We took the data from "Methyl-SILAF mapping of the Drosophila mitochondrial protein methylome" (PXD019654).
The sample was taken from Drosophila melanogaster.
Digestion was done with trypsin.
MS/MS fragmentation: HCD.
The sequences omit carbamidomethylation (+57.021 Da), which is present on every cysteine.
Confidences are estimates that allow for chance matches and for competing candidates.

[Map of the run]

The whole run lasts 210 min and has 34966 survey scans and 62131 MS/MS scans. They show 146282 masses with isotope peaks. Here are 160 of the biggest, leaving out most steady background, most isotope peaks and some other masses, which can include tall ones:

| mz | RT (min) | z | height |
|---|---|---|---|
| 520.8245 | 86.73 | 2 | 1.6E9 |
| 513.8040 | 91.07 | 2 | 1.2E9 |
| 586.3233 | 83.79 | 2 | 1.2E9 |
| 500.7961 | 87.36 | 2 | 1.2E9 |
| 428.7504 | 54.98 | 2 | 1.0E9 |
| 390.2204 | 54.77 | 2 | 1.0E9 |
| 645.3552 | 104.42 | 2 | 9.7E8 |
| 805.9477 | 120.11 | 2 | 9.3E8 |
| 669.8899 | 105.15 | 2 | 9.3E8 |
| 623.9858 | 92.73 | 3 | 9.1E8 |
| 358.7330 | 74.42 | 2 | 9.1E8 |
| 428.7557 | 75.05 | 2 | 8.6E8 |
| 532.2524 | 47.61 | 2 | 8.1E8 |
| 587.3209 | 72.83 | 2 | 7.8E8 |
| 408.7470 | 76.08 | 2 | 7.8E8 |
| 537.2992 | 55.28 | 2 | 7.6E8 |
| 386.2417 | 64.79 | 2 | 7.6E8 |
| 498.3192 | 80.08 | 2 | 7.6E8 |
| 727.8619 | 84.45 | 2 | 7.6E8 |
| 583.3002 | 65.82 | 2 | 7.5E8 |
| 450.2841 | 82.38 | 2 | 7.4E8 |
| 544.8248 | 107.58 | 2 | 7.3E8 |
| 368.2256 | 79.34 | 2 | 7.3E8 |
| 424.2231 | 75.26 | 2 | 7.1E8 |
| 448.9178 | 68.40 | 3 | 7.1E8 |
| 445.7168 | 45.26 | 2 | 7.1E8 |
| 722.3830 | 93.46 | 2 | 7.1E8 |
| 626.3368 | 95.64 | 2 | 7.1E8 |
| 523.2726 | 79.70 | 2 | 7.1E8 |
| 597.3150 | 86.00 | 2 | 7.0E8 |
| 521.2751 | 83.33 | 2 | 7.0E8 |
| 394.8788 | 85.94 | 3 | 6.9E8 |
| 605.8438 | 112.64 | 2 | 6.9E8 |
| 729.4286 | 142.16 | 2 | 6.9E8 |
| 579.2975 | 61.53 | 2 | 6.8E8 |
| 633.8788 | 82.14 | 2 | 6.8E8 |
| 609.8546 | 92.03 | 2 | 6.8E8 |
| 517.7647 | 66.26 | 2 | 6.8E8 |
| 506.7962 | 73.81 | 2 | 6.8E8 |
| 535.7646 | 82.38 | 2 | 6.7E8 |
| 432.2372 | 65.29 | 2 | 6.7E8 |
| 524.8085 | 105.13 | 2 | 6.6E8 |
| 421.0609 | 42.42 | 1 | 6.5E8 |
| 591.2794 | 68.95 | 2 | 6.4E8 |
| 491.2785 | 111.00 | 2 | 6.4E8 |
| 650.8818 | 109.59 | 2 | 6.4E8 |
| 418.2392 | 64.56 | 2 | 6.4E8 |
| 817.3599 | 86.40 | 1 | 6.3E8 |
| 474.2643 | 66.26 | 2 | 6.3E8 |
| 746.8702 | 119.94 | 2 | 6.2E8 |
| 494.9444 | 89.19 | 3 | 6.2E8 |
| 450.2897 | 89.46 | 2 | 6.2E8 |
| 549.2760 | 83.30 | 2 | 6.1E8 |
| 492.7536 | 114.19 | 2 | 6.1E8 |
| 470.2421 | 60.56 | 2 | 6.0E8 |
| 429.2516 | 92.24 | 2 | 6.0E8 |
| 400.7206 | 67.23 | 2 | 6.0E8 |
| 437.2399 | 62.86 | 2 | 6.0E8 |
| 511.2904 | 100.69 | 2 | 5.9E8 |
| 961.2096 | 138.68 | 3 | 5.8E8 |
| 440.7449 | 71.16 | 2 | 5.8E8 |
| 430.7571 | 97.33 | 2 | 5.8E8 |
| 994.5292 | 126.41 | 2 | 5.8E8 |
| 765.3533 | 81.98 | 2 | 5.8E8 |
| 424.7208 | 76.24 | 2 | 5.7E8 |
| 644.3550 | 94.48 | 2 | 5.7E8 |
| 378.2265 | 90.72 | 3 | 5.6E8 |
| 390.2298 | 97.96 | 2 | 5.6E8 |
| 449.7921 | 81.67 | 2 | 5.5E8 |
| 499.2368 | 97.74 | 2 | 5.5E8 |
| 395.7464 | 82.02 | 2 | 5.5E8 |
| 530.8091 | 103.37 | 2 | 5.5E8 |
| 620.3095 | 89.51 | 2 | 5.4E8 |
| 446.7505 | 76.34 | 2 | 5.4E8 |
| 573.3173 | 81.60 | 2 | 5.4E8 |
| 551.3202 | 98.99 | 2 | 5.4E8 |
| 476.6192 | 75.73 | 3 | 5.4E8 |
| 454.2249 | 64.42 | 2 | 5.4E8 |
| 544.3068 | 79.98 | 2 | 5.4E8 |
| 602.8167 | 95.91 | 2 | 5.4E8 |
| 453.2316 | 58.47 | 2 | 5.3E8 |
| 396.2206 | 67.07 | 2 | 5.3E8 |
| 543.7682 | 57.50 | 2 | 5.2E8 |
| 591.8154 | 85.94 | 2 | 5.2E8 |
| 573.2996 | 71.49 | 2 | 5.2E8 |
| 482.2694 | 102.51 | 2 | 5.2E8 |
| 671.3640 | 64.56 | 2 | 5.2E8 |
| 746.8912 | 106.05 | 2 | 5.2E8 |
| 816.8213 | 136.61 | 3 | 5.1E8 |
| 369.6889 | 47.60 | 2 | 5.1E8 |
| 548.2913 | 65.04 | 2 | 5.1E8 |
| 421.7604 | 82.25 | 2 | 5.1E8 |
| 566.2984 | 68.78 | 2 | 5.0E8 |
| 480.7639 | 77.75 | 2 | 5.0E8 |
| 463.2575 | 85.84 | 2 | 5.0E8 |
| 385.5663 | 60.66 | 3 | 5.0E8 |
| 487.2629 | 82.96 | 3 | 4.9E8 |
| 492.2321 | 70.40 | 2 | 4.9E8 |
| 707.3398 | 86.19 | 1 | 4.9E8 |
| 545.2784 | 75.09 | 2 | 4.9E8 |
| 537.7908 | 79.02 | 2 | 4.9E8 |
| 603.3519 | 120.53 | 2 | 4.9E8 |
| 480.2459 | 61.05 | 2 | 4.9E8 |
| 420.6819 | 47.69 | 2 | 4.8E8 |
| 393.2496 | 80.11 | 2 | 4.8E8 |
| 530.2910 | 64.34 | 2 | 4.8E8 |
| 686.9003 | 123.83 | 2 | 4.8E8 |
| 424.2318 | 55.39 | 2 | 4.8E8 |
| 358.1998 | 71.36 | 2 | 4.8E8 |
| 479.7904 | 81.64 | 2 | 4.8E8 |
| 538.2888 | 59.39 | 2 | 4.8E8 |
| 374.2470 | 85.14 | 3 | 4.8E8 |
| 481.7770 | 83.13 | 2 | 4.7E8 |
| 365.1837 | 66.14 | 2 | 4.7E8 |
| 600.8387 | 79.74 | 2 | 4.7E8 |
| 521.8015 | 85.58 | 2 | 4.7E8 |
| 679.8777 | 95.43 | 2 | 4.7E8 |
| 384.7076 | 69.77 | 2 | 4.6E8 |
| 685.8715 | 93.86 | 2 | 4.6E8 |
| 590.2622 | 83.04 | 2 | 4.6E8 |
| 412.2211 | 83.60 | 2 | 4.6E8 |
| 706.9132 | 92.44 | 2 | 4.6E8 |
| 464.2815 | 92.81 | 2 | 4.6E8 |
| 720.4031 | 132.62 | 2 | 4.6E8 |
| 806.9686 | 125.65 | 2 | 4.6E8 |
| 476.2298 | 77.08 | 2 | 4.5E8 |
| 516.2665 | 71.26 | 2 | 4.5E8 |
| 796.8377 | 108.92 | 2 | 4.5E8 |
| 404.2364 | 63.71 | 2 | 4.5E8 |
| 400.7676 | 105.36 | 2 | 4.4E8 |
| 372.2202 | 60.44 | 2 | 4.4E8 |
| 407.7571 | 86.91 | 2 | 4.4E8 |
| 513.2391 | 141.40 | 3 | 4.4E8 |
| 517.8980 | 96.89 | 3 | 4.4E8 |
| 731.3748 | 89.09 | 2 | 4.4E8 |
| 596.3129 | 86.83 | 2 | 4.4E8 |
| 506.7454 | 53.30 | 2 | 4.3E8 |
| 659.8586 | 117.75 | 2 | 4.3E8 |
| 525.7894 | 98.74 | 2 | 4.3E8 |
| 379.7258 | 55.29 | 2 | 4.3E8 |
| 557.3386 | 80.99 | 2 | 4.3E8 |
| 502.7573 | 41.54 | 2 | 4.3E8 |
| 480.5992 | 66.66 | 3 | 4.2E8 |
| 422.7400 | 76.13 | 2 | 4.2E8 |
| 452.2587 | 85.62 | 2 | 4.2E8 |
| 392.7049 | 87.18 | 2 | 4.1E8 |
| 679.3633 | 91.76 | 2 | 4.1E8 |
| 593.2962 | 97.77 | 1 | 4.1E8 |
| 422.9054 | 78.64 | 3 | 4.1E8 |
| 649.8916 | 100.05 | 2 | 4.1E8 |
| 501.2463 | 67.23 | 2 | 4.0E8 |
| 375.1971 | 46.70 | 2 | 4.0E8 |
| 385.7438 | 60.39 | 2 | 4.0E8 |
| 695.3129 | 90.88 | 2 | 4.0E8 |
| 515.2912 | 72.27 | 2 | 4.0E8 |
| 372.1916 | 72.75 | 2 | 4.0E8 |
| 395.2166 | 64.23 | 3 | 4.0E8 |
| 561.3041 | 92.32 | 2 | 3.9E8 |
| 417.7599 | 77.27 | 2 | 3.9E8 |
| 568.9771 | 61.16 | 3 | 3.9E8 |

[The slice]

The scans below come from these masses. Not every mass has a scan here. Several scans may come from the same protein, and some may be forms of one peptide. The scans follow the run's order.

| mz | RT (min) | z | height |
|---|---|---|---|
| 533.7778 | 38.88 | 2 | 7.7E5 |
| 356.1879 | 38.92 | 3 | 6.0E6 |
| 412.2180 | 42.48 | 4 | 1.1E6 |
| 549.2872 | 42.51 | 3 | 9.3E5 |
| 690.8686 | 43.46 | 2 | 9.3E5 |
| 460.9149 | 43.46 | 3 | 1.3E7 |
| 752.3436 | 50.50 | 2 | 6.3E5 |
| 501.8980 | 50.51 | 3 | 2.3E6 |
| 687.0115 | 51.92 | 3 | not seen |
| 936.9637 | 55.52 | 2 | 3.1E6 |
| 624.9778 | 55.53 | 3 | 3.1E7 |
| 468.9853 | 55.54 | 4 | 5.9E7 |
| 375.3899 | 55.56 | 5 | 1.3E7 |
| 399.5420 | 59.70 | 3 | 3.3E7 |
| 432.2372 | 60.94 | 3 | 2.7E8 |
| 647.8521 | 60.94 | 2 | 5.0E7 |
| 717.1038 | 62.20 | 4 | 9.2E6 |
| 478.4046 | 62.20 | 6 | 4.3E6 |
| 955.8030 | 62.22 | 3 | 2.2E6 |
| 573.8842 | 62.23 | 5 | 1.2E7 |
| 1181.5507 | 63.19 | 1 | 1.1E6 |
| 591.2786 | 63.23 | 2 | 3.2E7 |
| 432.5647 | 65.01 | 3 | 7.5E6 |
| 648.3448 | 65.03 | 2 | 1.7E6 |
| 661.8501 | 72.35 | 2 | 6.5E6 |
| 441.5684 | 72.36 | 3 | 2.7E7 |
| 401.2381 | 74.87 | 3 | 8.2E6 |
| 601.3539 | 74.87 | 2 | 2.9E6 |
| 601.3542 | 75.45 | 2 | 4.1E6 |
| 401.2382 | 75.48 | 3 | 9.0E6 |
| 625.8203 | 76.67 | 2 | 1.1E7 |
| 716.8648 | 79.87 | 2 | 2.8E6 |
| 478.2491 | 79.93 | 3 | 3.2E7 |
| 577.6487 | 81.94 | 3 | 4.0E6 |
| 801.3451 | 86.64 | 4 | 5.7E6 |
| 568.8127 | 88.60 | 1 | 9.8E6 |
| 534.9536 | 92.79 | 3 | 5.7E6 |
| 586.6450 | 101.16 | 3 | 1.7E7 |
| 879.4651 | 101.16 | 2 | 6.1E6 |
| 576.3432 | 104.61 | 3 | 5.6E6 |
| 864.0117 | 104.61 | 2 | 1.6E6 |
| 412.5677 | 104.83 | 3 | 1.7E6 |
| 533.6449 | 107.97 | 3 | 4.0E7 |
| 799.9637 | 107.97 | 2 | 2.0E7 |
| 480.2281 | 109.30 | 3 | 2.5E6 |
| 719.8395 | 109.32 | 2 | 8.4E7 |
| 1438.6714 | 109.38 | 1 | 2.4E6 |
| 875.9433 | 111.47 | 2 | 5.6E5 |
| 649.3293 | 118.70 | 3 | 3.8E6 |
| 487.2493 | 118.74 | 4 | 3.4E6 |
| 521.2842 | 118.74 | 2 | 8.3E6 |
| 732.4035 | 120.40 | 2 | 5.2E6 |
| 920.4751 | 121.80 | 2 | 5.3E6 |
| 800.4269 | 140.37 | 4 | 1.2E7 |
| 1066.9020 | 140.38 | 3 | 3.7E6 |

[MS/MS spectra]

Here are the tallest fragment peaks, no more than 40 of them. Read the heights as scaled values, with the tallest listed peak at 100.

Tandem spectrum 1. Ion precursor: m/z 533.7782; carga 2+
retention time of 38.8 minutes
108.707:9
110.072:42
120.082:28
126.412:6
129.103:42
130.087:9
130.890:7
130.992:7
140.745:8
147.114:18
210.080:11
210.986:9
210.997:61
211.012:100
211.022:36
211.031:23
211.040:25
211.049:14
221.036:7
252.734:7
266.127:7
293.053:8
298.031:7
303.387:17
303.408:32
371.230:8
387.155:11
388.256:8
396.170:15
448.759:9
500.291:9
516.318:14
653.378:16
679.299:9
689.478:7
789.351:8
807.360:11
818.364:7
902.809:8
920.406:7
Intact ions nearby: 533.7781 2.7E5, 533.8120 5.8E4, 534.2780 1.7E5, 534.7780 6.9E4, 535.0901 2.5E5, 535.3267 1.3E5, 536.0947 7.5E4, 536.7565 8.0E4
Best candidate: EFHHQQIK (very high)
From: ATP synthase F1 subunit epsilon (BcDNA:RE33866, Q0E8X8)
Assigned peaks:
147.114 y1
388.256 y3
516.318 y4
653.378 y5
679.299 b5
807.360 b6
129.103 y1-H2O
130.087 y1-NH3
371.230 y3-NH3
396.170 b3-H2O
789.351 b6-H2O
110.072 immonium H
120.082 immonium F

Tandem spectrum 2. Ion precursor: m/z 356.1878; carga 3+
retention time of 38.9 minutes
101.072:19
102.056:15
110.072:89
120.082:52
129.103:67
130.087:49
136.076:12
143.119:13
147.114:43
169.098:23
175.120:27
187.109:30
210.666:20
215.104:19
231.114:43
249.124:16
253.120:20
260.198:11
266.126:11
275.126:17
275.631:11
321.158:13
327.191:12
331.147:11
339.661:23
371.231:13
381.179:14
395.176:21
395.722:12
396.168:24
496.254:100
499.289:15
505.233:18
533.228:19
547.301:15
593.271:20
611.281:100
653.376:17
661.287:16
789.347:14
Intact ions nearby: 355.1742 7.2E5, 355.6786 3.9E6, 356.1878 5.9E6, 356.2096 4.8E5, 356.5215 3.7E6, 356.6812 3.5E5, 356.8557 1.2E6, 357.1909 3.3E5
Best candidate: EFHHQQIK (very high)
From: ATP synthase F1 subunit epsilon (BcDNA:RE33866, Q0E8X8)
Assigned peaks:
147.114 y1
260.198 y2
653.376 y5
327.191 y5++
395.722 y6++
129.103 y1-H2O
130.087 y1-NH3
371.231 y3-NH3
499.289 y4-NH3
396.168 b3-H2O
533.228 b4-H2O
661.287 b5-H2O
331.147 b5-H2O++
789.347 b6-H2O
395.176 b6-H2O++
102.056 a1
249.124 a2
266.126 internal-HQ
275.126 internal-HH
101.072 immonium Q
110.072 immonium H
120.082 immonium F

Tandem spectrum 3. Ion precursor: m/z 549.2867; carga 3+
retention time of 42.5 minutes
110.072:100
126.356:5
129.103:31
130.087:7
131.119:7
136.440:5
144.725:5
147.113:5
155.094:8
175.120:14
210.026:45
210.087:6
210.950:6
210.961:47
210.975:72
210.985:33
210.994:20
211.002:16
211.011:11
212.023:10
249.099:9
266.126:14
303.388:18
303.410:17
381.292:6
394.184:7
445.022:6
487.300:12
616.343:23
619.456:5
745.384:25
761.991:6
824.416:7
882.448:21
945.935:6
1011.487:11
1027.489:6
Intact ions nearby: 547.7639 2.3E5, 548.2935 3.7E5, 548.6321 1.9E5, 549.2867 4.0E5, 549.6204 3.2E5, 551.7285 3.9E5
Best candidate: HQQIKEHEEAIQR (very high)
From: ATP synthase F1 subunit epsilon (BcDNA:RE33866, Q0E8X8)
Assigned peaks:
175.120 y1
487.300 y4
616.343 y5
745.384 y6
882.448 y7
1011.487 y8
266.126 b2
394.184 b3
249.099 b2-NH3
110.072 immonium H

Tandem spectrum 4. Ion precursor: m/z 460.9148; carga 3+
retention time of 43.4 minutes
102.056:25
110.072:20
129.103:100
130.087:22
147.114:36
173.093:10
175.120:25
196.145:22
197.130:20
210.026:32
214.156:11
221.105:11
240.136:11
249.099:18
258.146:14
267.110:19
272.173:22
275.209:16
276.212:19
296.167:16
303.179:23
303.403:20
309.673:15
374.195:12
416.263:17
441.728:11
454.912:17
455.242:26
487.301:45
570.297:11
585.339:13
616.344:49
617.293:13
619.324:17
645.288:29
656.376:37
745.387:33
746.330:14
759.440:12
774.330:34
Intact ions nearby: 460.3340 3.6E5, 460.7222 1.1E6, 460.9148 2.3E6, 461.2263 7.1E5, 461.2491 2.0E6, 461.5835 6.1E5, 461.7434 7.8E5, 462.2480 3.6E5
Relative to scan 3, the neutral mass is about 265.12 Da lighter. The peaks in common include scan 3's y1, y4, y5 and y6.
Best candidate: QIKEHEEAIQR (very high)
From: ATP synthase F1 subunit epsilon (BcDNA:RE33866, Q0E8X8)
Assigned peaks:
175.120 y1
303.179 y2
416.263 y3
487.301 y4
616.344 y5
745.387 y6
441.728 y7++
570.297 y9++
619.324 b5-NH3
309.673 b5-H2O++
374.195 b6-H2O++
214.156 a2
454.912 precursor-H2O+++
455.242 precursor-NH3+++
102.056 immonium E
110.072 immonium H

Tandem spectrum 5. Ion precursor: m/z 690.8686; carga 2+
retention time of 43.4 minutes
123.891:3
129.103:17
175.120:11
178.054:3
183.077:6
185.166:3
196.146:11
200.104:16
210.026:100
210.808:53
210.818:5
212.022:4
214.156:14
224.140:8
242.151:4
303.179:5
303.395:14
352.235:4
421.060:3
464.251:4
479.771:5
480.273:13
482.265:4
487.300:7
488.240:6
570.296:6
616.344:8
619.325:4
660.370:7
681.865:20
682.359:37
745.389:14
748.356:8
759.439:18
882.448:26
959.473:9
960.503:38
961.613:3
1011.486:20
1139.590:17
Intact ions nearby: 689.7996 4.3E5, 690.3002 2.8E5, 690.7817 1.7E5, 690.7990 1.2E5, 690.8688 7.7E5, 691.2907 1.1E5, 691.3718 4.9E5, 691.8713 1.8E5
The same neutral mass as scan 4, at another charge and at about the same time. Shared peaks include scan 4's y1, y2, y4, y5, y6 and y9++.
Best candidate: QIKEHEEAIQR (very high)
From: ATP synthase F1 subunit epsilon (BcDNA:RE33866, Q0E8X8)
Assigned peaks:
175.120 y1
303.179 y2
487.300 y4
616.344 y5
745.389 y6
882.448 y7
1011.486 y8
1139.590 y9
570.296 y9++
242.151 b2
224.140 b2-H2O
352.235 b3-H2O
482.265 b4-NH3
619.325 b5-NH3
214.156 a2
681.865 precursor-H2O++
682.359 precursor-NH3++

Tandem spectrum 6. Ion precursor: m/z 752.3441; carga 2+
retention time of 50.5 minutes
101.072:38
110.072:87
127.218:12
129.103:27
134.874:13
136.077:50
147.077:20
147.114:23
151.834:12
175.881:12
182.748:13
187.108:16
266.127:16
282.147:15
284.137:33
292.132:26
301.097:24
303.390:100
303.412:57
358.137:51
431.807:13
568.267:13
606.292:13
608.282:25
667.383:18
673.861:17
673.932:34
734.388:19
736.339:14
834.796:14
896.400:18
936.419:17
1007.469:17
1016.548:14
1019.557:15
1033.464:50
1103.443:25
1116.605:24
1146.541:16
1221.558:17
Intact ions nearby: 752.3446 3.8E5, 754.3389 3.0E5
Best candidate: NDQIHQAEFHHQ (very high)
From: ATP synthase F1 subunit epsilon (BcDNA:RE33866, Q0E8X8)
Assigned peaks:
147.077 y1
284.137 y2
568.267 y4
896.400 y7
1033.464 y8
1146.541 y9
358.137 b3
608.282 b5
736.339 b6
936.419 b8
266.127 y2-H2O
101.072 immonium Q
110.072 immonium H

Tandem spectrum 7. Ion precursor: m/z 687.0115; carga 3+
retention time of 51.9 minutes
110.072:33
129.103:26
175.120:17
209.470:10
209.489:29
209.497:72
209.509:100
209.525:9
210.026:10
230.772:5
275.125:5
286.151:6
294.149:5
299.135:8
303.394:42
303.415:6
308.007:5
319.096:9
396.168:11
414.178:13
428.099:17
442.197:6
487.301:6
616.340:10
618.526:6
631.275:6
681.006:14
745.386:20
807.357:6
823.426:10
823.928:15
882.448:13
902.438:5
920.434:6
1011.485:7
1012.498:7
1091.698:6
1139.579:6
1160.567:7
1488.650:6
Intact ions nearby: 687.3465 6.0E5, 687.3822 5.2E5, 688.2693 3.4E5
Compared with scan 3, this peptide measures about 413.17 Da heavier. Recurring here: scan 3's y1, y4, y5, y6, y7 and y8. Shifted by that mass: scan 3's b3 to 807.357 (b6 here).
Best candidate: EFHHQQIKEHEEAIQR (very high)
From: ATP synthase F1 subunit epsilon (BcDNA:RE33866, Q0E8X8)
Assigned peaks:
175.120 y1
487.301 y4
616.340 y5
745.386 y6
882.448 y7
1011.485 y8
1139.579 y9
823.426 y13++
414.178 b3
807.357 b6
920.434 b7
286.151 y2-NH3
396.168 b3-H2O
902.438 b7-H2O
681.006 precursor-H2O+++
110.072 immonium H
823.928 y13++ M+1

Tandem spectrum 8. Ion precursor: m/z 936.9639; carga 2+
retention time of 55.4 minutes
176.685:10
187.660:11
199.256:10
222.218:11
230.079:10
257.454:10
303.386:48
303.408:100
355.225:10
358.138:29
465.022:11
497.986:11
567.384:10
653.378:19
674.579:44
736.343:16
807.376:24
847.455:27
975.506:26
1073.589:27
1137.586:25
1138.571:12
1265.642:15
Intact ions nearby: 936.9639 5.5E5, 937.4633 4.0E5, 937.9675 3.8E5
Against scan 6, this peptide measures about 369.24 Da heavier. The peaks in common include that scan's b3 and b6. Moved by the same mass: scan 6's y2 to 653.378 (y5 here), y7 to 1265.642 (y10 here).
Best candidate: NDQIHQAEFHHQQIK (high)
From: ATP synthase F1 subunit epsilon (BcDNA:RE33866, Q0E8X8)
Assigned peaks:
653.378 y5
1137.586 y9
1265.642 y10
230.079 b2
358.138 b3
736.343 b6
807.376 b7

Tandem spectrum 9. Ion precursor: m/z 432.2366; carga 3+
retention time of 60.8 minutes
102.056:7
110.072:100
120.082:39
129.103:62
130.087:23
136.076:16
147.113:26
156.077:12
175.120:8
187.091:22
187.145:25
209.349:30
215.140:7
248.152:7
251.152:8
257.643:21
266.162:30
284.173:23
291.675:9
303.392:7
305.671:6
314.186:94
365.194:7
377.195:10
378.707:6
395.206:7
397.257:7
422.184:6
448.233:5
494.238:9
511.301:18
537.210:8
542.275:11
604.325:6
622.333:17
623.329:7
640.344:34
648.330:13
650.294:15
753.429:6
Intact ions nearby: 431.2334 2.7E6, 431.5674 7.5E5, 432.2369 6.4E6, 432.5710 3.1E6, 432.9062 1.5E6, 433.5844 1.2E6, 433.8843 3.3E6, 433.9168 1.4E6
Best candidate: HKEFLENLHK (very high)
From: ATP synthase F1 subunit epsilon (BcDNA:RE33866, Q0E8X8)
Assigned peaks:
147.113 y1
284.173 y2
397.257 y3
511.301 y4
640.344 y5
753.429 y6
266.162 b2
395.206 b3
542.275 b4
129.103 y1-H2O
130.087 y1-NH3
622.333 y5-H2O
248.152 b2-H2O
377.195 b3-H2O
251.152 internal-LH
365.194 internal-NLH
494.238 internal-ENLH
102.056 immonium E
110.072 immonium H
120.082 immonium F

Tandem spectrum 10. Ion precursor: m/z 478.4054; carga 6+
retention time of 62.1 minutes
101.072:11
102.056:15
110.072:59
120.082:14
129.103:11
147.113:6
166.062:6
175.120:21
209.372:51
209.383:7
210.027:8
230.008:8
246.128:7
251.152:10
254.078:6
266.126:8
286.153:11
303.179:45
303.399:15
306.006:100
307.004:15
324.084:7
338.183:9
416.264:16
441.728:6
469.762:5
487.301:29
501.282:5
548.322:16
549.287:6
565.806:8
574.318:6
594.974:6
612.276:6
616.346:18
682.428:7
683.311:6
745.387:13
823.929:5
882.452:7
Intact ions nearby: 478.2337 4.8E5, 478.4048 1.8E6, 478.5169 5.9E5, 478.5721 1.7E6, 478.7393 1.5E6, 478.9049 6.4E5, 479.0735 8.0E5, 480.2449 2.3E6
Relative to scan 7, the neutral mass is about 806.38 Da heavier. Shared peaks include that scan's y1, y4, y5, y6 and y7.
Best candidate: NDQIHQAEFHHQQIKEHEEAIQR (high)
From: ATP synthase F1 subunit epsilon (BcDNA:RE33866, Q0E8X8)
Assigned peaks:
175.120 y1
303.179 y2
416.264 y3
487.301 y4
616.346 y5
745.387 y6
882.452 y7
441.728 y7++
549.287 y13+++
594.974 y14+++
286.153 y2-NH3
251.152 internal-IH
266.126 internal-HQ
101.072 immonium Q
102.056 immonium E
110.072 immonium H
120.082 immonium F

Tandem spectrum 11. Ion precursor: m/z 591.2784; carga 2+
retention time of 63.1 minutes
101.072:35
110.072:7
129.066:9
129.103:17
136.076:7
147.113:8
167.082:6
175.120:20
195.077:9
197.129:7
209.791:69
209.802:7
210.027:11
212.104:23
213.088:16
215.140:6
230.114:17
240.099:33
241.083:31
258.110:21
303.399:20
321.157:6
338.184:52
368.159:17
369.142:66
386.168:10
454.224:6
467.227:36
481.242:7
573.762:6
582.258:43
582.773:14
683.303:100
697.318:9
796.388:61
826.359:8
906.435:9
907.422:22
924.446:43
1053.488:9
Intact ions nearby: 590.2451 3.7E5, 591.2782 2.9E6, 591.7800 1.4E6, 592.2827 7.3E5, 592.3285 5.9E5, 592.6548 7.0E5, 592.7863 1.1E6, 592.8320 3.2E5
Best candidate: QEQLTDEYR (very high)
From: Glutathione S transferase T1 (GstT1, Q7K0B6)
Assigned peaks:
175.120 y1
338.184 y2
467.227 y3
582.258 y4
683.303 y5
796.388 y6
924.446 y7
1053.488 y8
258.110 b2
386.168 b3
321.157 y2-NH3
906.435 y7-H2O
907.422 y7-NH3
240.099 b2-H2O
241.083 b2-NH3
368.159 b3-H2O
369.142 b3-NH3
481.242 b4-H2O
697.318 b6-H2O
826.359 b7-H2O
101.072 a1
230.114 a2
197.129 internal-LT-H2O
215.140 internal-LT
136.076 immonium Y

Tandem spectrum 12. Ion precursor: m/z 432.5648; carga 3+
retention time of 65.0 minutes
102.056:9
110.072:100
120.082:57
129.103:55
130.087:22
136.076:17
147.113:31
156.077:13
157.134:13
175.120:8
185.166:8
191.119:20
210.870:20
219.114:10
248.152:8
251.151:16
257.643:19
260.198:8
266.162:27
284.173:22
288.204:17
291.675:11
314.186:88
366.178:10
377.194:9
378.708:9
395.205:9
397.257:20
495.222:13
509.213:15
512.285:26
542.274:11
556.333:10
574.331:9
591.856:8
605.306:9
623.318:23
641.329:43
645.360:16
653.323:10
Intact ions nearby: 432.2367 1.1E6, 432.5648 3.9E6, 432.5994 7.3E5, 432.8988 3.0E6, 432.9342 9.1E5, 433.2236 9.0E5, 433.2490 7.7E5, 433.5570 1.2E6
Against scan 9, the neutral mass is about 0.98 Da heavier. The peaks in common include scan 9's b2, b3, b4, y1, y2 and y3. Moved by the same mass: that scan's y4 to 512.285, y5 to 641.329.
Best candidate: HKEFLEN(deam)LHK (very high)
From: ATP synthase F1 subunit epsilon (BcDNA:RE33866, Q0E8X8)
Assigned peaks:
147.113 y1
284.173 y2
397.257 y3
512.285 y4
641.329 y5
266.162 b2
395.205 b3
542.274 b4
129.103 y1-H2O
130.087 y1-NH3
623.318 y5-H2O
248.152 b2-H2O
377.194 b3-H2O
251.151 internal-LH
366.178 internal-N(deam)LH
495.222 internal-EN(deam)LH
102.056 immonium E
110.072 immonium H
120.082 immonium F

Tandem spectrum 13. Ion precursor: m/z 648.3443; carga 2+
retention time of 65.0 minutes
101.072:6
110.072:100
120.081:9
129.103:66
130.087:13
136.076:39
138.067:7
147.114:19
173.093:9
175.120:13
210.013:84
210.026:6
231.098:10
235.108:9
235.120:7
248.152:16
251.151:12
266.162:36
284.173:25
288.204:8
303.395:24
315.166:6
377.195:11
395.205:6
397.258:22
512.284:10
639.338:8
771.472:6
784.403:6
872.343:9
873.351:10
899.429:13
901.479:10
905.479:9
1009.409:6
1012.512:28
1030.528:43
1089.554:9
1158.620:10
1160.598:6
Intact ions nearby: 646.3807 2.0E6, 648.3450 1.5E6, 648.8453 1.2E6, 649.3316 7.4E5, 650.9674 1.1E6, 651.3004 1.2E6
The same neutral mass as scan 12, at another charge and at about the same time. Shared peaks include scan 12's b2, b3, y1, y2, y3 and y4.
Best candidate: HKEFLEN(deam)LHK (very high)
From: ATP synthase F1 subunit epsilon (BcDNA:RE33866, Q0E8X8)
Assigned peaks:
147.114 y1
284.173 y2
397.258 y3
512.284 y4
901.479 y7
1030.528 y8
1158.620 y9
266.162 b2
395.205 b3
784.403 b6
899.429 b7
1012.512 b8
129.103 y1-H2O
130.087 y1-NH3
248.152 b2-H2O
377.195 b3-H2O
639.338 precursor-H2O++
251.151 internal-LH
110.072 immonium H
120.081 immonium F

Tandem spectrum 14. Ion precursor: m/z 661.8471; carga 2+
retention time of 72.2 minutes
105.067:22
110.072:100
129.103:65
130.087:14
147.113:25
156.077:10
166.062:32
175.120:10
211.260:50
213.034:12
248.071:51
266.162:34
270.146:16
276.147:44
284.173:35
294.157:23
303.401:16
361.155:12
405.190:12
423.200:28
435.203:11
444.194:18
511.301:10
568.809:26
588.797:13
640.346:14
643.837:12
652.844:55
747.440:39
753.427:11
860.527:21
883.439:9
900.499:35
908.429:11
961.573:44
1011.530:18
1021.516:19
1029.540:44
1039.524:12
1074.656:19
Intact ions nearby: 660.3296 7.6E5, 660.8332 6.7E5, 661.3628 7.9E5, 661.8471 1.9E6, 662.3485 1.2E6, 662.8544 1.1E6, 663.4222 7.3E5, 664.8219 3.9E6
Compared with scan 9, the neutral mass is about 27.99 Da heavier. The peaks in common include that scan's y1, y2, y4, y5 and y6. Shifted by that mass: scan 9's b2 to 294.157, b3 to 423.200.
Best candidate: (fo)-HKEFLENLHK (high)
From: ATP synthase F1 subunit epsilon (BcDNA:RE33866, Q0E8X8)
Assigned peaks:
147.113 y1
284.173 y2
511.301 y4
640.346 y5
753.427 y6
900.499 y7
1029.540 y8
166.062 b1
294.157 b2
423.200 b3
1039.524 b8
588.797 b9++
129.103 y1-H2O
130.087 y1-NH3
1011.530 y8-H2O
276.147 b2-H2O
405.190 b3-H2O
908.429 b7-H2O
1021.516 b8-H2O
266.162 a2
652.844 precursor-H2O++
110.072 immonium H

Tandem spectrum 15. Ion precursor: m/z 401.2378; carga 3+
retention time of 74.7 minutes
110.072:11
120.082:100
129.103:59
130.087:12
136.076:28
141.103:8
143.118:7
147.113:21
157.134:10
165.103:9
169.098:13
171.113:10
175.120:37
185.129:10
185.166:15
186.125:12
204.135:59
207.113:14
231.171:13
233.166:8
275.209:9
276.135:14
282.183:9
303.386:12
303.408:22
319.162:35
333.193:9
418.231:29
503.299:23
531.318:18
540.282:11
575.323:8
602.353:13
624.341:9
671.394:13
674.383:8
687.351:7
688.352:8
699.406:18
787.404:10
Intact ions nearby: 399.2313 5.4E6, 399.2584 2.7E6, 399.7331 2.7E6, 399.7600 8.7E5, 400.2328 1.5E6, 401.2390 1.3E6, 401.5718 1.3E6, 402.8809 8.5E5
Best candidate: FQKVPAIVDGK (very high)
From: Glutathione S transferase T1 (GstT1, Q7K0B6)
Assigned peaks:
147.113 y1
204.135 y2
319.162 y3
418.231 y4
531.318 y5
602.353 y6
699.406 y7
276.135 b2
503.299 b4
671.394 b6
129.103 y1-H2O
130.087 y1-NH3
186.125 y2-H2O
141.103 internal-PA-CO
157.134 internal-AI-CO
169.098 internal-PA
185.129 internal-AI
282.183 internal-PAI
120.082 immonium F

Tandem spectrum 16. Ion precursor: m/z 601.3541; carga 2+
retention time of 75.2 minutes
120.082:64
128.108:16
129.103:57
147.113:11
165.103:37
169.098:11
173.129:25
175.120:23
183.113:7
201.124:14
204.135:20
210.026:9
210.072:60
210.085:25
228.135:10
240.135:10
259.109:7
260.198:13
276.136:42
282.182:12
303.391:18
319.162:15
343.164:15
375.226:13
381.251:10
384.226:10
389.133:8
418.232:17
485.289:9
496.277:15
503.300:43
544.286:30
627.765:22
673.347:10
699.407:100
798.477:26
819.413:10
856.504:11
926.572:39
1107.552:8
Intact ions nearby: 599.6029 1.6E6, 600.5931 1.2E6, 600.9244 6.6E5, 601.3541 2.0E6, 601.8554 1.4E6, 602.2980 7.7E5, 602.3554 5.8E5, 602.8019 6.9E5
The same neutral mass as scan 15, in a different charge state and at about the same time. Shared peaks include scan 15's b2, b4, y1, y2, y3, y4 and y7.
Best candidate: FQKVPAIVDGK (very high)
From: Glutathione S transferase T1 (GstT1, Q7K0B6)
Assigned peaks:
147.113 y1
204.135 y2
319.162 y3
418.232 y4
699.407 y7
798.477 y8
926.572 y9
276.136 b2
503.300 b4
129.103 y1-H2O
259.109 b2-NH3
485.289 b4-H2O
384.226 b7-NH3++
169.098 internal-PA
282.182 internal-PAI
381.251 internal-VPAI
496.277 internal-PAIVD
120.082 immonium F

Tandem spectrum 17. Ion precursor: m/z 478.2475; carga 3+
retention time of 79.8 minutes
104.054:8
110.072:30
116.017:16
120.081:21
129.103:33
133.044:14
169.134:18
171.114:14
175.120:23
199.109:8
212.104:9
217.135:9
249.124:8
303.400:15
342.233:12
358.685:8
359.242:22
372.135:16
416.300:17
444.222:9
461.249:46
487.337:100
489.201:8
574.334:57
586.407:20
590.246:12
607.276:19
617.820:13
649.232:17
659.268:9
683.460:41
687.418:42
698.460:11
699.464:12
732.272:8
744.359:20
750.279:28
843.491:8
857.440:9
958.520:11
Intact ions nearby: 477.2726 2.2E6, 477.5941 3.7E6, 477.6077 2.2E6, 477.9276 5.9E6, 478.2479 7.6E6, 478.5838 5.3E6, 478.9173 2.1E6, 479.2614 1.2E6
Best candidate: TPFEDCPVALRK (very high)
From: Glutathione S transferase T1 (GstT1, Q7K0B6)
Assigned peaks:
416.300 y3
487.337 y4
586.407 y5
683.460 y6
342.233 y6++
843.491 y7
958.520 y8
617.820 y10++
199.109 b2
590.246 b5
750.279 b6
129.103 y1-H2O
732.272 b6-H2O
171.114 a2
489.201 internal-PFED
649.232 internal-PFEDC
120.081 immonium F
133.044 immonium C(cam)
Looks chimeric with: MKPNCILINTAR/3 at m/z 477.59, with y1 175.120, y4 461.249, y5 574.334, y6 687.418, b6 744.359, b7 857.440

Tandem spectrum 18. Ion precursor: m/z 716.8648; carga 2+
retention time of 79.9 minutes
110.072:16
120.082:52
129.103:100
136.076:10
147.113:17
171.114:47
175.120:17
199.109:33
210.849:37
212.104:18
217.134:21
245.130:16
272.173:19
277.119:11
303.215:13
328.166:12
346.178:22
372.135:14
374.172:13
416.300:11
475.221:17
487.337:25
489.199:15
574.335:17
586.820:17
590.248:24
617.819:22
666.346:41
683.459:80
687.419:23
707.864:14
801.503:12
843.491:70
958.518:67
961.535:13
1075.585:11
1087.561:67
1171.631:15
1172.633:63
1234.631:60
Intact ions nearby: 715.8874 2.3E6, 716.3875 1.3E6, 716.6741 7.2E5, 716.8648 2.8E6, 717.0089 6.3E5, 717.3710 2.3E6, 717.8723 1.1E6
Same neutral mass as scan 17, in a different charge state and at about the same time. The peaks in common include that scan's b2, b5, y3, y4, y6, y7, y8 and y10++.
Best candidate: TPFEDCPVALRK (high)
From: Glutathione S transferase T1 (GstT1, Q7K0B6)
Assigned peaks:
147.113 y1
303.215 y2
416.300 y3
487.337 y4
683.459 y6
843.491 y7
958.518 y8
1087.561 y9
1234.631 y10
617.819 y10++
666.346 y11++
199.109 b2
346.178 b3
475.221 b4
590.248 b5
129.103 y1-H2O
328.166 b3-H2O
171.114 a2
707.864 precursor-H2O++
217.134 internal-PF-CO
245.130 internal-PF
277.119 internal-FE
374.172 internal-PFE
489.199 internal-PFED
120.082 immonium F

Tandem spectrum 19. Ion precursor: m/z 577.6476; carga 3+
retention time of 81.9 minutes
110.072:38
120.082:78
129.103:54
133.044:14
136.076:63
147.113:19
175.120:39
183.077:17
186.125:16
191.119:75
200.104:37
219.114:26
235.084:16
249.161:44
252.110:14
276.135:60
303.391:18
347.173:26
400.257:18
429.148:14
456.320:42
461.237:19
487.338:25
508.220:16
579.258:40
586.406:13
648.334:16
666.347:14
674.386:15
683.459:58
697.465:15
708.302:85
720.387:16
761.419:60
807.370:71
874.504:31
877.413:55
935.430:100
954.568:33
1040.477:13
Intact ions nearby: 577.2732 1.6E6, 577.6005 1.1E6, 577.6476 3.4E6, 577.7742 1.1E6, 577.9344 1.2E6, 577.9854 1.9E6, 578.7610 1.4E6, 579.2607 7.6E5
Compared with scan 17, the neutral mass is about 298.20 Da heavier. The peaks in common include that scan's y4, y5 and y6.
Best candidate: LGKTPFEDCPVALRK (high)
From: Glutathione S transferase T1 (GstT1, Q7K0B6)
Assigned peaks:
147.113 y1
487.338 y4
586.406 y5
683.459 y6
666.347 y11++
400.257 b4
249.161 b5++
129.103 y1-H2O
120.082 immonium F
133.044 immonium C(cam)

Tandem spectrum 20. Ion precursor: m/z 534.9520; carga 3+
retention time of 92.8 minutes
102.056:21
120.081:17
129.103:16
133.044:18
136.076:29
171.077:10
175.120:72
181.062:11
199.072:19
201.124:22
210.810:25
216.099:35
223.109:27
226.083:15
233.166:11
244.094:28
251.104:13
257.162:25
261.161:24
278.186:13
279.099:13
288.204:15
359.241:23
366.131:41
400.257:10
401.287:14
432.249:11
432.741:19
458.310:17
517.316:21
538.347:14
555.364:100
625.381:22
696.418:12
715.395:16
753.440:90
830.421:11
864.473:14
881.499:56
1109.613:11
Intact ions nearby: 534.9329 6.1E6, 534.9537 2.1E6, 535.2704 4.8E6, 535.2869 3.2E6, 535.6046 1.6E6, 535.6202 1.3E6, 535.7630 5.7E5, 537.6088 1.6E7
Compared with scan 19, the neutral mass is about 128.09 Da lighter. Recurring here: that scan's b4. Shifted by that mass: that scan's y4 to 359.241 (y3 here), y5 to 458.310 (y4 here), y6 to 555.364 (y5 here).
Best candidate: LGKTPFEDCPVALR (very high)
From: Glutathione S transferase T1 (GstT1, Q7K0B6)
Assigned peaks:
175.120 y1
288.204 y2
359.241 y3
458.310 y4
555.364 y5
278.186 y5++
715.395 y6
830.421 y7
400.257 b4
102.056 immonium E
120.081 immonium F
133.044 immonium C(cam)

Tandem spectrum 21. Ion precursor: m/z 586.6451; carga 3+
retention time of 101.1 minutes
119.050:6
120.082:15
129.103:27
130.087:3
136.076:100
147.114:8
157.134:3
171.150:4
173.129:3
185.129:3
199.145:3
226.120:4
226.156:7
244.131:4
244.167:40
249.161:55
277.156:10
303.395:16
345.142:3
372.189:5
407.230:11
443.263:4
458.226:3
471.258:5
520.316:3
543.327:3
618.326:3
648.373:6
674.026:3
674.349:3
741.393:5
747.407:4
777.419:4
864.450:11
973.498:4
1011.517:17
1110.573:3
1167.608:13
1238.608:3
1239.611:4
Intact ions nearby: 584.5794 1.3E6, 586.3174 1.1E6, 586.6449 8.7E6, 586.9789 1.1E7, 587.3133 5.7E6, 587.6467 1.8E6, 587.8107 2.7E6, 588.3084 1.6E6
Best candidate: YLADKGVFSEQLYPK (very high)
From: Glutathione S transferase T1 (GstT1, Q7K0B6)
Assigned peaks:
147.114 y1
244.167 y2
407.230 y3
520.316 y4
648.373 y5
777.419 y6
864.450 y7
1011.517 y8
1167.608 y10
741.393 y13++
277.156 b2
747.407 b7
1238.608 b11
129.103 y1-H2O
130.087 y1-NH3
226.156 y2-H2O
249.161 a2
157.134 internal-LA-CO
185.129 internal-LA
244.131 internal-DK
345.142 internal-SEQ
372.189 internal-ADKG
458.226 internal-SEQL
120.082 immonium F
136.076 immonium Y
1239.611 b11 M+1

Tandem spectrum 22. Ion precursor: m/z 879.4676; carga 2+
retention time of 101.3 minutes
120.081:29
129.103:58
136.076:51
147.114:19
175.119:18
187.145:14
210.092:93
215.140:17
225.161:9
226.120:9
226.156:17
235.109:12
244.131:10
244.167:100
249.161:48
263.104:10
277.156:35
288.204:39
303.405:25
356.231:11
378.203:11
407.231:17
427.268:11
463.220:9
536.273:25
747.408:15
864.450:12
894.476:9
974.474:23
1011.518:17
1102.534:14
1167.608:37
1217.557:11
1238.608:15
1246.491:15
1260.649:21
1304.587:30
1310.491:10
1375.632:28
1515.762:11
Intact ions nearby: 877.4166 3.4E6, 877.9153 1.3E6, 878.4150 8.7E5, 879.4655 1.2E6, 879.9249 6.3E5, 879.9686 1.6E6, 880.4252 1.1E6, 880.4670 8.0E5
Same neutral mass as scan 21, in a different charge state and at about the same time. The peaks in common include that scan's b7, b11, y1, y2, y3, y7, y8 and y10.
Best candidate: YLADKGVFSEQLYPK (very high)
From: Glutathione S transferase T1 (GstT1, Q7K0B6)
Assigned peaks:
147.114 y1
244.167 y2
407.231 y3
864.450 y7
1011.518 y8
1167.608 y10
277.156 b2
463.220 b4
747.408 b7
894.476 b8
1238.608 b11
129.103 y1-H2O
226.156 y2-H2O
249.161 a2
235.109 internal-FS
244.131 internal-DK
120.081 immonium F
136.076 immonium Y
Looks chimeric with: GVGGLASDQGQEWADIR/2 at m/z 879.93, with y1 175.119, y2 288.204, y8 974.474, y9 1102.534, y10 1217.557, y11 1304.587, y12 1375.632

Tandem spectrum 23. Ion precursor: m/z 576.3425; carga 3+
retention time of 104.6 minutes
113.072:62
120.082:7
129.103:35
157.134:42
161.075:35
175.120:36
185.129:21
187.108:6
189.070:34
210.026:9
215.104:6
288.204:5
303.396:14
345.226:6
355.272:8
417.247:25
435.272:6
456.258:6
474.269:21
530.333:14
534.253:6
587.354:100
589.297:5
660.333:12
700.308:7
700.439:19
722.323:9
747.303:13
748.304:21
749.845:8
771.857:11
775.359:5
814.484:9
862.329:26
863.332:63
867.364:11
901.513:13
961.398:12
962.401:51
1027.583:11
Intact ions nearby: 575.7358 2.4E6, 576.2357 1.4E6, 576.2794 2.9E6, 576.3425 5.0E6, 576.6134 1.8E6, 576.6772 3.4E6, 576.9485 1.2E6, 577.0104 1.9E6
Best candidate: KLIKDVESNLGLLER (very high)
From: Glutathione S transferase T1 (GstT1, Q7K0B6)
Assigned peaks:
175.120 y1
417.247 y3
530.333 y4
587.354 y5
700.439 y6
814.484 y7
901.513 y8
355.272 b3
1027.583 b9

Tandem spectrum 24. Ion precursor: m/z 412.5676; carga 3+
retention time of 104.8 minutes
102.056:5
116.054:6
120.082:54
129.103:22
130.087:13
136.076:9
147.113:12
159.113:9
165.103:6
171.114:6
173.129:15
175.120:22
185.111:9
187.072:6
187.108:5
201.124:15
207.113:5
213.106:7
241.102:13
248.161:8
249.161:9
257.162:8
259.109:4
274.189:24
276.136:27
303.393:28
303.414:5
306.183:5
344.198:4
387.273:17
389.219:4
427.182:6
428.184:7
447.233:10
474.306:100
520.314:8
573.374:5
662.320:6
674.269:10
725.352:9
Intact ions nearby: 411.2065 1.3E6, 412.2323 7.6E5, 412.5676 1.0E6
Best candidate: FQLGESVSIVR with an M+1 precursor (very high)
From: Glutathione S transferase T1 (GstT1, Q7K0B6)
Assigned peaks:
175.120 y1
274.189 y2
387.273 y3
474.306 y4
573.374 y5
276.136 b2
389.219 b3
662.320 b6
257.162 y2-NH3
259.109 b2-NH3
159.113 internal-SV-CO
171.114 internal-LG
173.129 internal-SI-CO
187.072 internal-GE
187.108 internal-SV
201.124 internal-SI
102.056 immonium E
120.082 immonium F

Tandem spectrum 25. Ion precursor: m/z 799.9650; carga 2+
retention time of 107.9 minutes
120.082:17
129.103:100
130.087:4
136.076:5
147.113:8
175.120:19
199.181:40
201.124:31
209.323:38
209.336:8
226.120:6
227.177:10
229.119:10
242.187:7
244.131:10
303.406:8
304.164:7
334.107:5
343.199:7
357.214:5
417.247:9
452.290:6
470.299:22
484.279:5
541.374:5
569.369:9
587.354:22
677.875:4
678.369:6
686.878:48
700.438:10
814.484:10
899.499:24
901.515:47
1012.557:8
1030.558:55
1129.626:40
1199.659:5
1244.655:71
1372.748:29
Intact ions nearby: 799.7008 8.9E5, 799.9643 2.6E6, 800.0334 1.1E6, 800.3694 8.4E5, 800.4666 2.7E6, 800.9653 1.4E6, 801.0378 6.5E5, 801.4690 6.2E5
Compared with scan 23, this peptide measures about 128.09 Da lighter. Recurring here: that scan's y1, y3, y5, y6, y7 and y8. Shifted by that mass: scan 23's b3 to 227.177 (b2 here).
Best candidate: LIKDVESNLGLLER (very high)
From: Glutathione S transferase T1 (GstT1, Q7K0B6)
Assigned peaks:
175.120 y1
304.164 y2
417.247 y3
587.354 y5
700.438 y6
814.484 y7
901.515 y8
1030.558 y9
1129.626 y10
1244.655 y11
1372.748 y12
686.878 y12++
227.177 b2
470.299 b4
569.369 b5
677.875 y12-H2O++
678.369 y12-NH3++
452.290 b4-H2O
199.181 a2
541.374 a5
201.124 internal-VE-CO
229.119 internal-VE
242.187 internal-IK
244.131 internal-KD
343.199 internal-KDV
357.214 internal-IKD

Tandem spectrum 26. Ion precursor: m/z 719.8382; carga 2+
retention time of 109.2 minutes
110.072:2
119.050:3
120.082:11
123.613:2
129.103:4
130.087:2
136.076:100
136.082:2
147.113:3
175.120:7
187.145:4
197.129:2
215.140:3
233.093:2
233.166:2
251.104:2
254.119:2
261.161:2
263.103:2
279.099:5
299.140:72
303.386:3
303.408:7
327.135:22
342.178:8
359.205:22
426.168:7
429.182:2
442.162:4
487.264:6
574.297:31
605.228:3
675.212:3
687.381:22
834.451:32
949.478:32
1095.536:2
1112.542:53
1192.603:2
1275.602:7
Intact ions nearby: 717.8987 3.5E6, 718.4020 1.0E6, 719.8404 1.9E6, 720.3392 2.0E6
Best candidate: YYYDFLSQPSR (very high)
From: Glutathione S transferase T1 (GstT1, Q7K0B6)
Assigned peaks:
175.120 y1
359.205 y3
487.264 y4
574.297 y5
687.381 y6
834.451 y7
949.478 y8
1112.542 y9
1275.602 y10
327.135 b2
605.228 b4
342.178 y3-NH3
299.140 a2
233.166 internal-FL-CO
251.104 internal-YD-CO
261.161 internal-FL
263.103 internal-DF
279.099 internal-YD
426.168 internal-YDF
442.162 internal-YYD
120.082 immonium F
136.076 immonium Y

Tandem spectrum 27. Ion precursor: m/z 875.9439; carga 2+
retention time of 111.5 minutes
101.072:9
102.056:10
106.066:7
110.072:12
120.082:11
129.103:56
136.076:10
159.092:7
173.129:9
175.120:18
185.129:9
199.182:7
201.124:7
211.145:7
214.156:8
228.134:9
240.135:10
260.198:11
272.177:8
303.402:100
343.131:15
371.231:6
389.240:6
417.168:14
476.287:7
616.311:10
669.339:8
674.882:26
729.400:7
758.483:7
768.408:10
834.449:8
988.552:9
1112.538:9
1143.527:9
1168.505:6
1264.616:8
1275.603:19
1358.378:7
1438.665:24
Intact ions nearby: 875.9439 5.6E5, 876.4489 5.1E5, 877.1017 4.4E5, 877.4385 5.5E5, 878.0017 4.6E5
Against scan 26, the neutral mass is about 312.21 Da heavier. Recurring here: scan 26's y1, y7, y9 and y10.
Best candidate: AIKYYYDFLSQPSR (high)
From: Glutathione S transferase T1 (GstT1, Q7K0B6)
Assigned peaks:
175.120 y1
834.449 y7
1112.538 y9
1275.603 y10
1438.665 y11
185.129 b2
476.287 b4
1264.616 b10
101.072 immonium Q
120.082 immonium F
136.076 immonium Y

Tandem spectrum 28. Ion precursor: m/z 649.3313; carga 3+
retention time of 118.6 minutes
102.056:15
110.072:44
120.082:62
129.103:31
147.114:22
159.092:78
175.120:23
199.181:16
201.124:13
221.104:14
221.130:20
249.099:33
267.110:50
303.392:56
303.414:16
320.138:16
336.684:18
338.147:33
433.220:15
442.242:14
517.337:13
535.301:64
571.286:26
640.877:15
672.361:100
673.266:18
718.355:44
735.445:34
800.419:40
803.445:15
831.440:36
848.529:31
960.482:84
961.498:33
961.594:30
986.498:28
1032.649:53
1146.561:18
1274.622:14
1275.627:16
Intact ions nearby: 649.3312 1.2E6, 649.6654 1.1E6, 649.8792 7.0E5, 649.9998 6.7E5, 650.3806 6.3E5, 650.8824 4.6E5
Best candidate: ARVDEFLEWQHFNVR (very high)
From: Glutathione S transferase T1 (GstT1, Q7K0B6)
Assigned peaks:
175.120 y1
535.301 y4
672.361 y5
336.684 y5++
800.419 y6
986.498 y7
442.242 b4
571.286 b5
718.355 b6
831.440 b7
960.482 b8
1146.561 b9
1274.622 b10
803.445 a7
102.056 immonium E
110.072 immonium H
120.082 immonium F
159.092 immonium W
1275.627 b10 M+1
Looks chimeric with: EHALLAFTLGVK/2 at m/z 649.88, with y1 147.114, b2 267.110, b3 338.147, y5 517.337, y7 735.445, y8 848.529, y10 1032.649

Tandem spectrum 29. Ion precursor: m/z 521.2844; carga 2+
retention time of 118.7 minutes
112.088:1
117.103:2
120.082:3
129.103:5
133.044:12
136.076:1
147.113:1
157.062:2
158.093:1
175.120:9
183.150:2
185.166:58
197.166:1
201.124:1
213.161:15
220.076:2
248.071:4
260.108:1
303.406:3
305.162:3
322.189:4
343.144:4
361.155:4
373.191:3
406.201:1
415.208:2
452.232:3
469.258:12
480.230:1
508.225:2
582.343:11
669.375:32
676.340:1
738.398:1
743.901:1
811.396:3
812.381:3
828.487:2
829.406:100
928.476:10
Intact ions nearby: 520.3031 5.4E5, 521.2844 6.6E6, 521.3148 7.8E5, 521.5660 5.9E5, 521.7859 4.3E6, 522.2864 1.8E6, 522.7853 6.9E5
Best candidate: LVCSLFFR (very high)
From: Glutathione S transferase T1 (GstT1, Q7K0B6)
Assigned peaks:
175.120 y1
322.189 y2
469.258 y3
582.343 y4
669.375 y5
829.406 y6
415.208 y6++
928.476 y7
213.161 b2
373.191 b3
158.093 y1-NH3
305.162 y2-NH3
452.232 y3-NH3
811.396 y6-H2O
812.381 y6-NH3
406.201 y6-H2O++
185.166 a2
201.124 internal-SL
220.076 internal-CS-CO
248.071 internal-CS
260.108 internal-VC
343.144 internal-CSL-H2O
361.155 internal-CSL
508.225 internal-CSLF
112.088 immonium R-NH3
120.082 immonium F
133.044 immonium C(cam)

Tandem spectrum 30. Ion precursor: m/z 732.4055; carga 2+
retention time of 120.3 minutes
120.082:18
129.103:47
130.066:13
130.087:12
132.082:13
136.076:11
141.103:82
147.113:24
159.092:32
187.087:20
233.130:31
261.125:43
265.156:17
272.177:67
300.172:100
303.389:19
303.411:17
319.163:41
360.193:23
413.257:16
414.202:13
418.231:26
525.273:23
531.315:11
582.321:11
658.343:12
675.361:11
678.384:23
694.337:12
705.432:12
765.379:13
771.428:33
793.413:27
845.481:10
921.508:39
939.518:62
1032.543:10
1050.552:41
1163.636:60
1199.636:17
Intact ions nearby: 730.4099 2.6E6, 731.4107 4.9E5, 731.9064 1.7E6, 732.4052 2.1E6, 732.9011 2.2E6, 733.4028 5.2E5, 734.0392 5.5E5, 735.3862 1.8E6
Best candidate: LWLEKDFLVGDK with an M+1 precursor (very high)
From: Glutathione S transferase T1 (GstT1, Q7K0B6)
Assigned peaks:
147.113 y1
319.163 y3
418.231 y4
531.315 y5
678.384 y6
793.413 y7
921.508 y8
1050.552 y9
1163.636 y10
582.321 y10++
675.361 y11++
300.172 b2
413.257 b3
129.103 y1-H2O
130.087 y1-NH3
1032.543 y9-H2O
272.177 a2
120.082 immonium F
159.092 immonium W

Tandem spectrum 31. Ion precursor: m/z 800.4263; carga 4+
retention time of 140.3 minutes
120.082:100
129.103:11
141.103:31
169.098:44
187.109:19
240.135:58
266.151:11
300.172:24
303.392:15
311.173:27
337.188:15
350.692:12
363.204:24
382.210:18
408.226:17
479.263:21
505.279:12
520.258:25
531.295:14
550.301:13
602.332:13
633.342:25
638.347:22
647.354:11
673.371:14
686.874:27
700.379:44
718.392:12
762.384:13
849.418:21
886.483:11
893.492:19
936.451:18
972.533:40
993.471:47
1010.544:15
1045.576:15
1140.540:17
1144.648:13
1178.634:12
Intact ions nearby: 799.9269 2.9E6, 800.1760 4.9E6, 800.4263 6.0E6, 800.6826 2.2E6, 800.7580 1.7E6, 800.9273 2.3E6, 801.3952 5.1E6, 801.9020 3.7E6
Best candidate: LWLEKDFLVGDKLTVADIFGSSEINQMK with an M+2 precursor (high)
From: Glutathione S transferase T1 (GstT1, Q7K0B6)
Assigned peaks:
520.258 y4
633.342 y5
762.384 y6
849.418 y7
936.451 y8
993.471 y9
1140.540 y10
300.172 b2
1045.576 b8
1144.648 b9
972.533 b17++
129.103 y1-H2O
120.082 immonium F

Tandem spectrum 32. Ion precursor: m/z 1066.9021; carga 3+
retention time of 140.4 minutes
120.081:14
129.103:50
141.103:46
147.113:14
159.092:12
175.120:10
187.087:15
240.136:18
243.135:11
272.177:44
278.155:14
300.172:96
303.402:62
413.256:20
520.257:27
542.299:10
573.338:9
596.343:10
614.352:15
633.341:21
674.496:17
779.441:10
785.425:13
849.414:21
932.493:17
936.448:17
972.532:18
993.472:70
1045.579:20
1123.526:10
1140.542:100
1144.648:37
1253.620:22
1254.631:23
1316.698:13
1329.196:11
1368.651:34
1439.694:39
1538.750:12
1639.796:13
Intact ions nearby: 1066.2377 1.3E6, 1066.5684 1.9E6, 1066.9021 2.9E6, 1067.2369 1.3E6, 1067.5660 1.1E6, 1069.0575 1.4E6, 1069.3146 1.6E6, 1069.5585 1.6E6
Best candidate: LWLEKDFLVGDKLTVADIFGSSEINQMK with an M+2 precursor (very high)
From: Glutathione S transferase T1 (GstT1, Q7K0B6)
Assigned peaks:
147.113 y1
278.155 y2
520.257 y4
633.341 y5
849.414 y7
936.448 y8
993.472 y9
1140.542 y10
1253.620 y11
1368.651 y12
1439.694 y13
1538.750 y14
1639.796 y15
300.172 b2
413.256 b3
542.299 b4
785.425 b6
932.493 b7
1045.579 b8
1144.648 b9
1316.698 b11
779.441 b13++
972.532 b17++
129.103 y1-H2O
1123.526 y10-NH3
272.177 a2
243.135 internal-LE
120.081 immonium F
159.092 immonium W
1254.631 y11 M+1

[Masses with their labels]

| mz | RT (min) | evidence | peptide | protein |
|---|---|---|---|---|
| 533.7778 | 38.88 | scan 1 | EFHHQQIK | ATP synthase F1 subunit epsilon (Q0E8X8) |
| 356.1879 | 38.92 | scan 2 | EFHHQQIK | ATP synthase F1 subunit epsilon (Q0E8X8) |
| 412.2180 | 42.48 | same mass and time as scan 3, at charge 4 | HQQIKEHEEAIQR | ATP synthase F1 subunit epsilon (Q0E8X8) |
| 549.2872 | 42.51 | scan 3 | HQQIKEHEEAIQR | ATP synthase F1 subunit epsilon (Q0E8X8) |
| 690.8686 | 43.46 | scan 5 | QIKEHEEAIQR | ATP synthase F1 subunit epsilon (Q0E8X8) |
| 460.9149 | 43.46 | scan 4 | QIKEHEEAIQR | ATP synthase F1 subunit epsilon (Q0E8X8) |
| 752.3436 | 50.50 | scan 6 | NDQIHQAEFHHQ | ATP synthase F1 subunit epsilon (Q0E8X8) |
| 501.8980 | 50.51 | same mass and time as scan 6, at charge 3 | NDQIHQAEFHHQ | ATP synthase F1 subunit epsilon (Q0E8X8) |
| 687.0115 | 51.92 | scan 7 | EFHHQQIKEHEEAIQR | ATP synthase F1 subunit epsilon (Q0E8X8) |
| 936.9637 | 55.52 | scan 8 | NDQIHQAEFHHQQIK | ATP synthase F1 subunit epsilon (Q0E8X8) |
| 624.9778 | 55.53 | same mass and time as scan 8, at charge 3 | NDQIHQAEFHHQQIK | ATP synthase F1 subunit epsilon (Q0E8X8) |
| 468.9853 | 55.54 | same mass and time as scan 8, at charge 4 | NDQIHQAEFHHQQIK | ATP synthase F1 subunit epsilon (Q0E8X8) |
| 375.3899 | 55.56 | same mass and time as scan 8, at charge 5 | NDQIHQAEFHHQQIK | ATP synthase F1 subunit epsilon (Q0E8X8) |
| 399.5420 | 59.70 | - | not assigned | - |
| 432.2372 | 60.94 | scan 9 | HKEFLENLHK | ATP synthase F1 subunit epsilon (Q0E8X8) |
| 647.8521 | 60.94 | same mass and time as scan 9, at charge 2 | HKEFLENLHK | ATP synthase F1 subunit epsilon (Q0E8X8) |
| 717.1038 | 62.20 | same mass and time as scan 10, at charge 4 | NDQIHQAEFHHQQIKEHEEAIQR | ATP synthase F1 subunit epsilon (Q0E8X8) |
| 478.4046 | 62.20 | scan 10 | NDQIHQAEFHHQQIKEHEEAIQR | ATP synthase F1 subunit epsilon (Q0E8X8) |
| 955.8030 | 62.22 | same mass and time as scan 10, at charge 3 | NDQIHQAEFHHQQIKEHEEAIQR | ATP synthase F1 subunit epsilon (Q0E8X8) |
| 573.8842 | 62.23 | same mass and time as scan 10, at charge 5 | NDQIHQAEFHHQQIKEHEEAIQR | ATP synthase F1 subunit epsilon (Q0E8X8) |
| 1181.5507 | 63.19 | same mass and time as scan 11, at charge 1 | QEQLTDEYR | GstT1 |
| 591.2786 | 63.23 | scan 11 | QEQLTDEYR | GstT1 |
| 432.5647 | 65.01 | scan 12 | HKEFLEN(deam)LHK | ATP synthase F1 subunit epsilon (Q0E8X8) |
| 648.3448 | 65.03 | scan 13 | HKEFLEN(deam)LHK | ATP synthase F1 subunit epsilon (Q0E8X8) |
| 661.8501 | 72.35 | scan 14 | (fo)-HKEFLENLHK | ATP synthase F1 subunit epsilon (Q0E8X8) |
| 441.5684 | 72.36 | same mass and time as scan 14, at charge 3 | (fo)-HKEFLENLHK | ATP synthase F1 subunit epsilon (Q0E8X8) |
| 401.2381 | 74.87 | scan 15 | FQKVPAIVDGK | GstT1 |
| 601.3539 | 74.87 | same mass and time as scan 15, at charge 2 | FQKVPAIVDGK | GstT1 |
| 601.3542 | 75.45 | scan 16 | FQKVPAIVDGK | GstT1 |
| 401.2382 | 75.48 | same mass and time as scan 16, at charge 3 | FQKVPAIVDGK | GstT1 |
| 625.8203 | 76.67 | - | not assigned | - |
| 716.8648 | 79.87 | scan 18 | TPFEDCPVALRK | GstT1 |
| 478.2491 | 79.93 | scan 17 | TPFEDCPVALRK | GstT1 |
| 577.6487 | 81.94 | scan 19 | LGKTPFEDCPVALRK | GstT1 |
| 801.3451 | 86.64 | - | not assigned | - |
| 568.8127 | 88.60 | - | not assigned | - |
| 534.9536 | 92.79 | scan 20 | LGKTPFEDCPVALR | GstT1 |
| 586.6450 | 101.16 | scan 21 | YLADKGVFSEQLYPK | GstT1 |
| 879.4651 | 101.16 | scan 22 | YLADKGVFSEQLYPK | GstT1 |
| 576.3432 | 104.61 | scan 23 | KLIKDVESNLGLLER | GstT1 |
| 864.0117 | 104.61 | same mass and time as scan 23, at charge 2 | KLIKDVESNLGLLER | GstT1 |
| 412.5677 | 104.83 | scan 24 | FQLGESVSIVR with an M+1 precursor | GstT1 |
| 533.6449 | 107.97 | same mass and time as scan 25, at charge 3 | LIKDVESNLGLLER | GstT1 |
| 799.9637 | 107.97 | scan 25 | LIKDVESNLGLLER | GstT1 |
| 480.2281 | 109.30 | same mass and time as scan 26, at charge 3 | YYYDFLSQPSR | GstT1 |
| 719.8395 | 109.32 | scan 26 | YYYDFLSQPSR | GstT1 |
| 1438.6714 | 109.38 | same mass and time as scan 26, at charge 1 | YYYDFLSQPSR | GstT1 |
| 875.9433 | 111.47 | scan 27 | AIKYYYDFLSQPSR | GstT1 |
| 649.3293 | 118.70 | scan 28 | ARVDEFLEWQHFNVR | GstT1 |
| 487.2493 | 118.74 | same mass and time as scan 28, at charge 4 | ARVDEFLEWQHFNVR | GstT1 |
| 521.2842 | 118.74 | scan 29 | LVCSLFFR | GstT1 |
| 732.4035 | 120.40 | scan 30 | LWLEKDFLVGDK with an M+1 precursor | GstT1 |
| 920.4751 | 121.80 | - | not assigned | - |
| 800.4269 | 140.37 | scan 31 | LWLEKDFLVGDKLTVADIFGSSEINQMK with an M+2 precursor | GstT1 |
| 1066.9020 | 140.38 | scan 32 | LWLEKDFLVGDKLTVADIFGSSEINQMK with an M+2 precursor | GstT1 |

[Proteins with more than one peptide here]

- Scans 1, 2, 3, 4, 5, 6, 7, 8, 9, 10, 12, 13 and 14: 8 peptides of ATP synthase F1 subunit epsilon (BcDNA:RE33866, Q0E8X8). These scans cover residues 75-107 of its 107 residues.
- Scans 11, 15, 16, 17, 18, 19, 20, 21, 22, 23, 24, 25, 26, 27, 28, 29, 30, 31 and 32: 15 peptides of Glutathione S transferase T1 (GstT1, Q7K0B6). These scans cover residues 4-17, 25-48, 53-89, 95-117 and 138-180 of its 228 residues.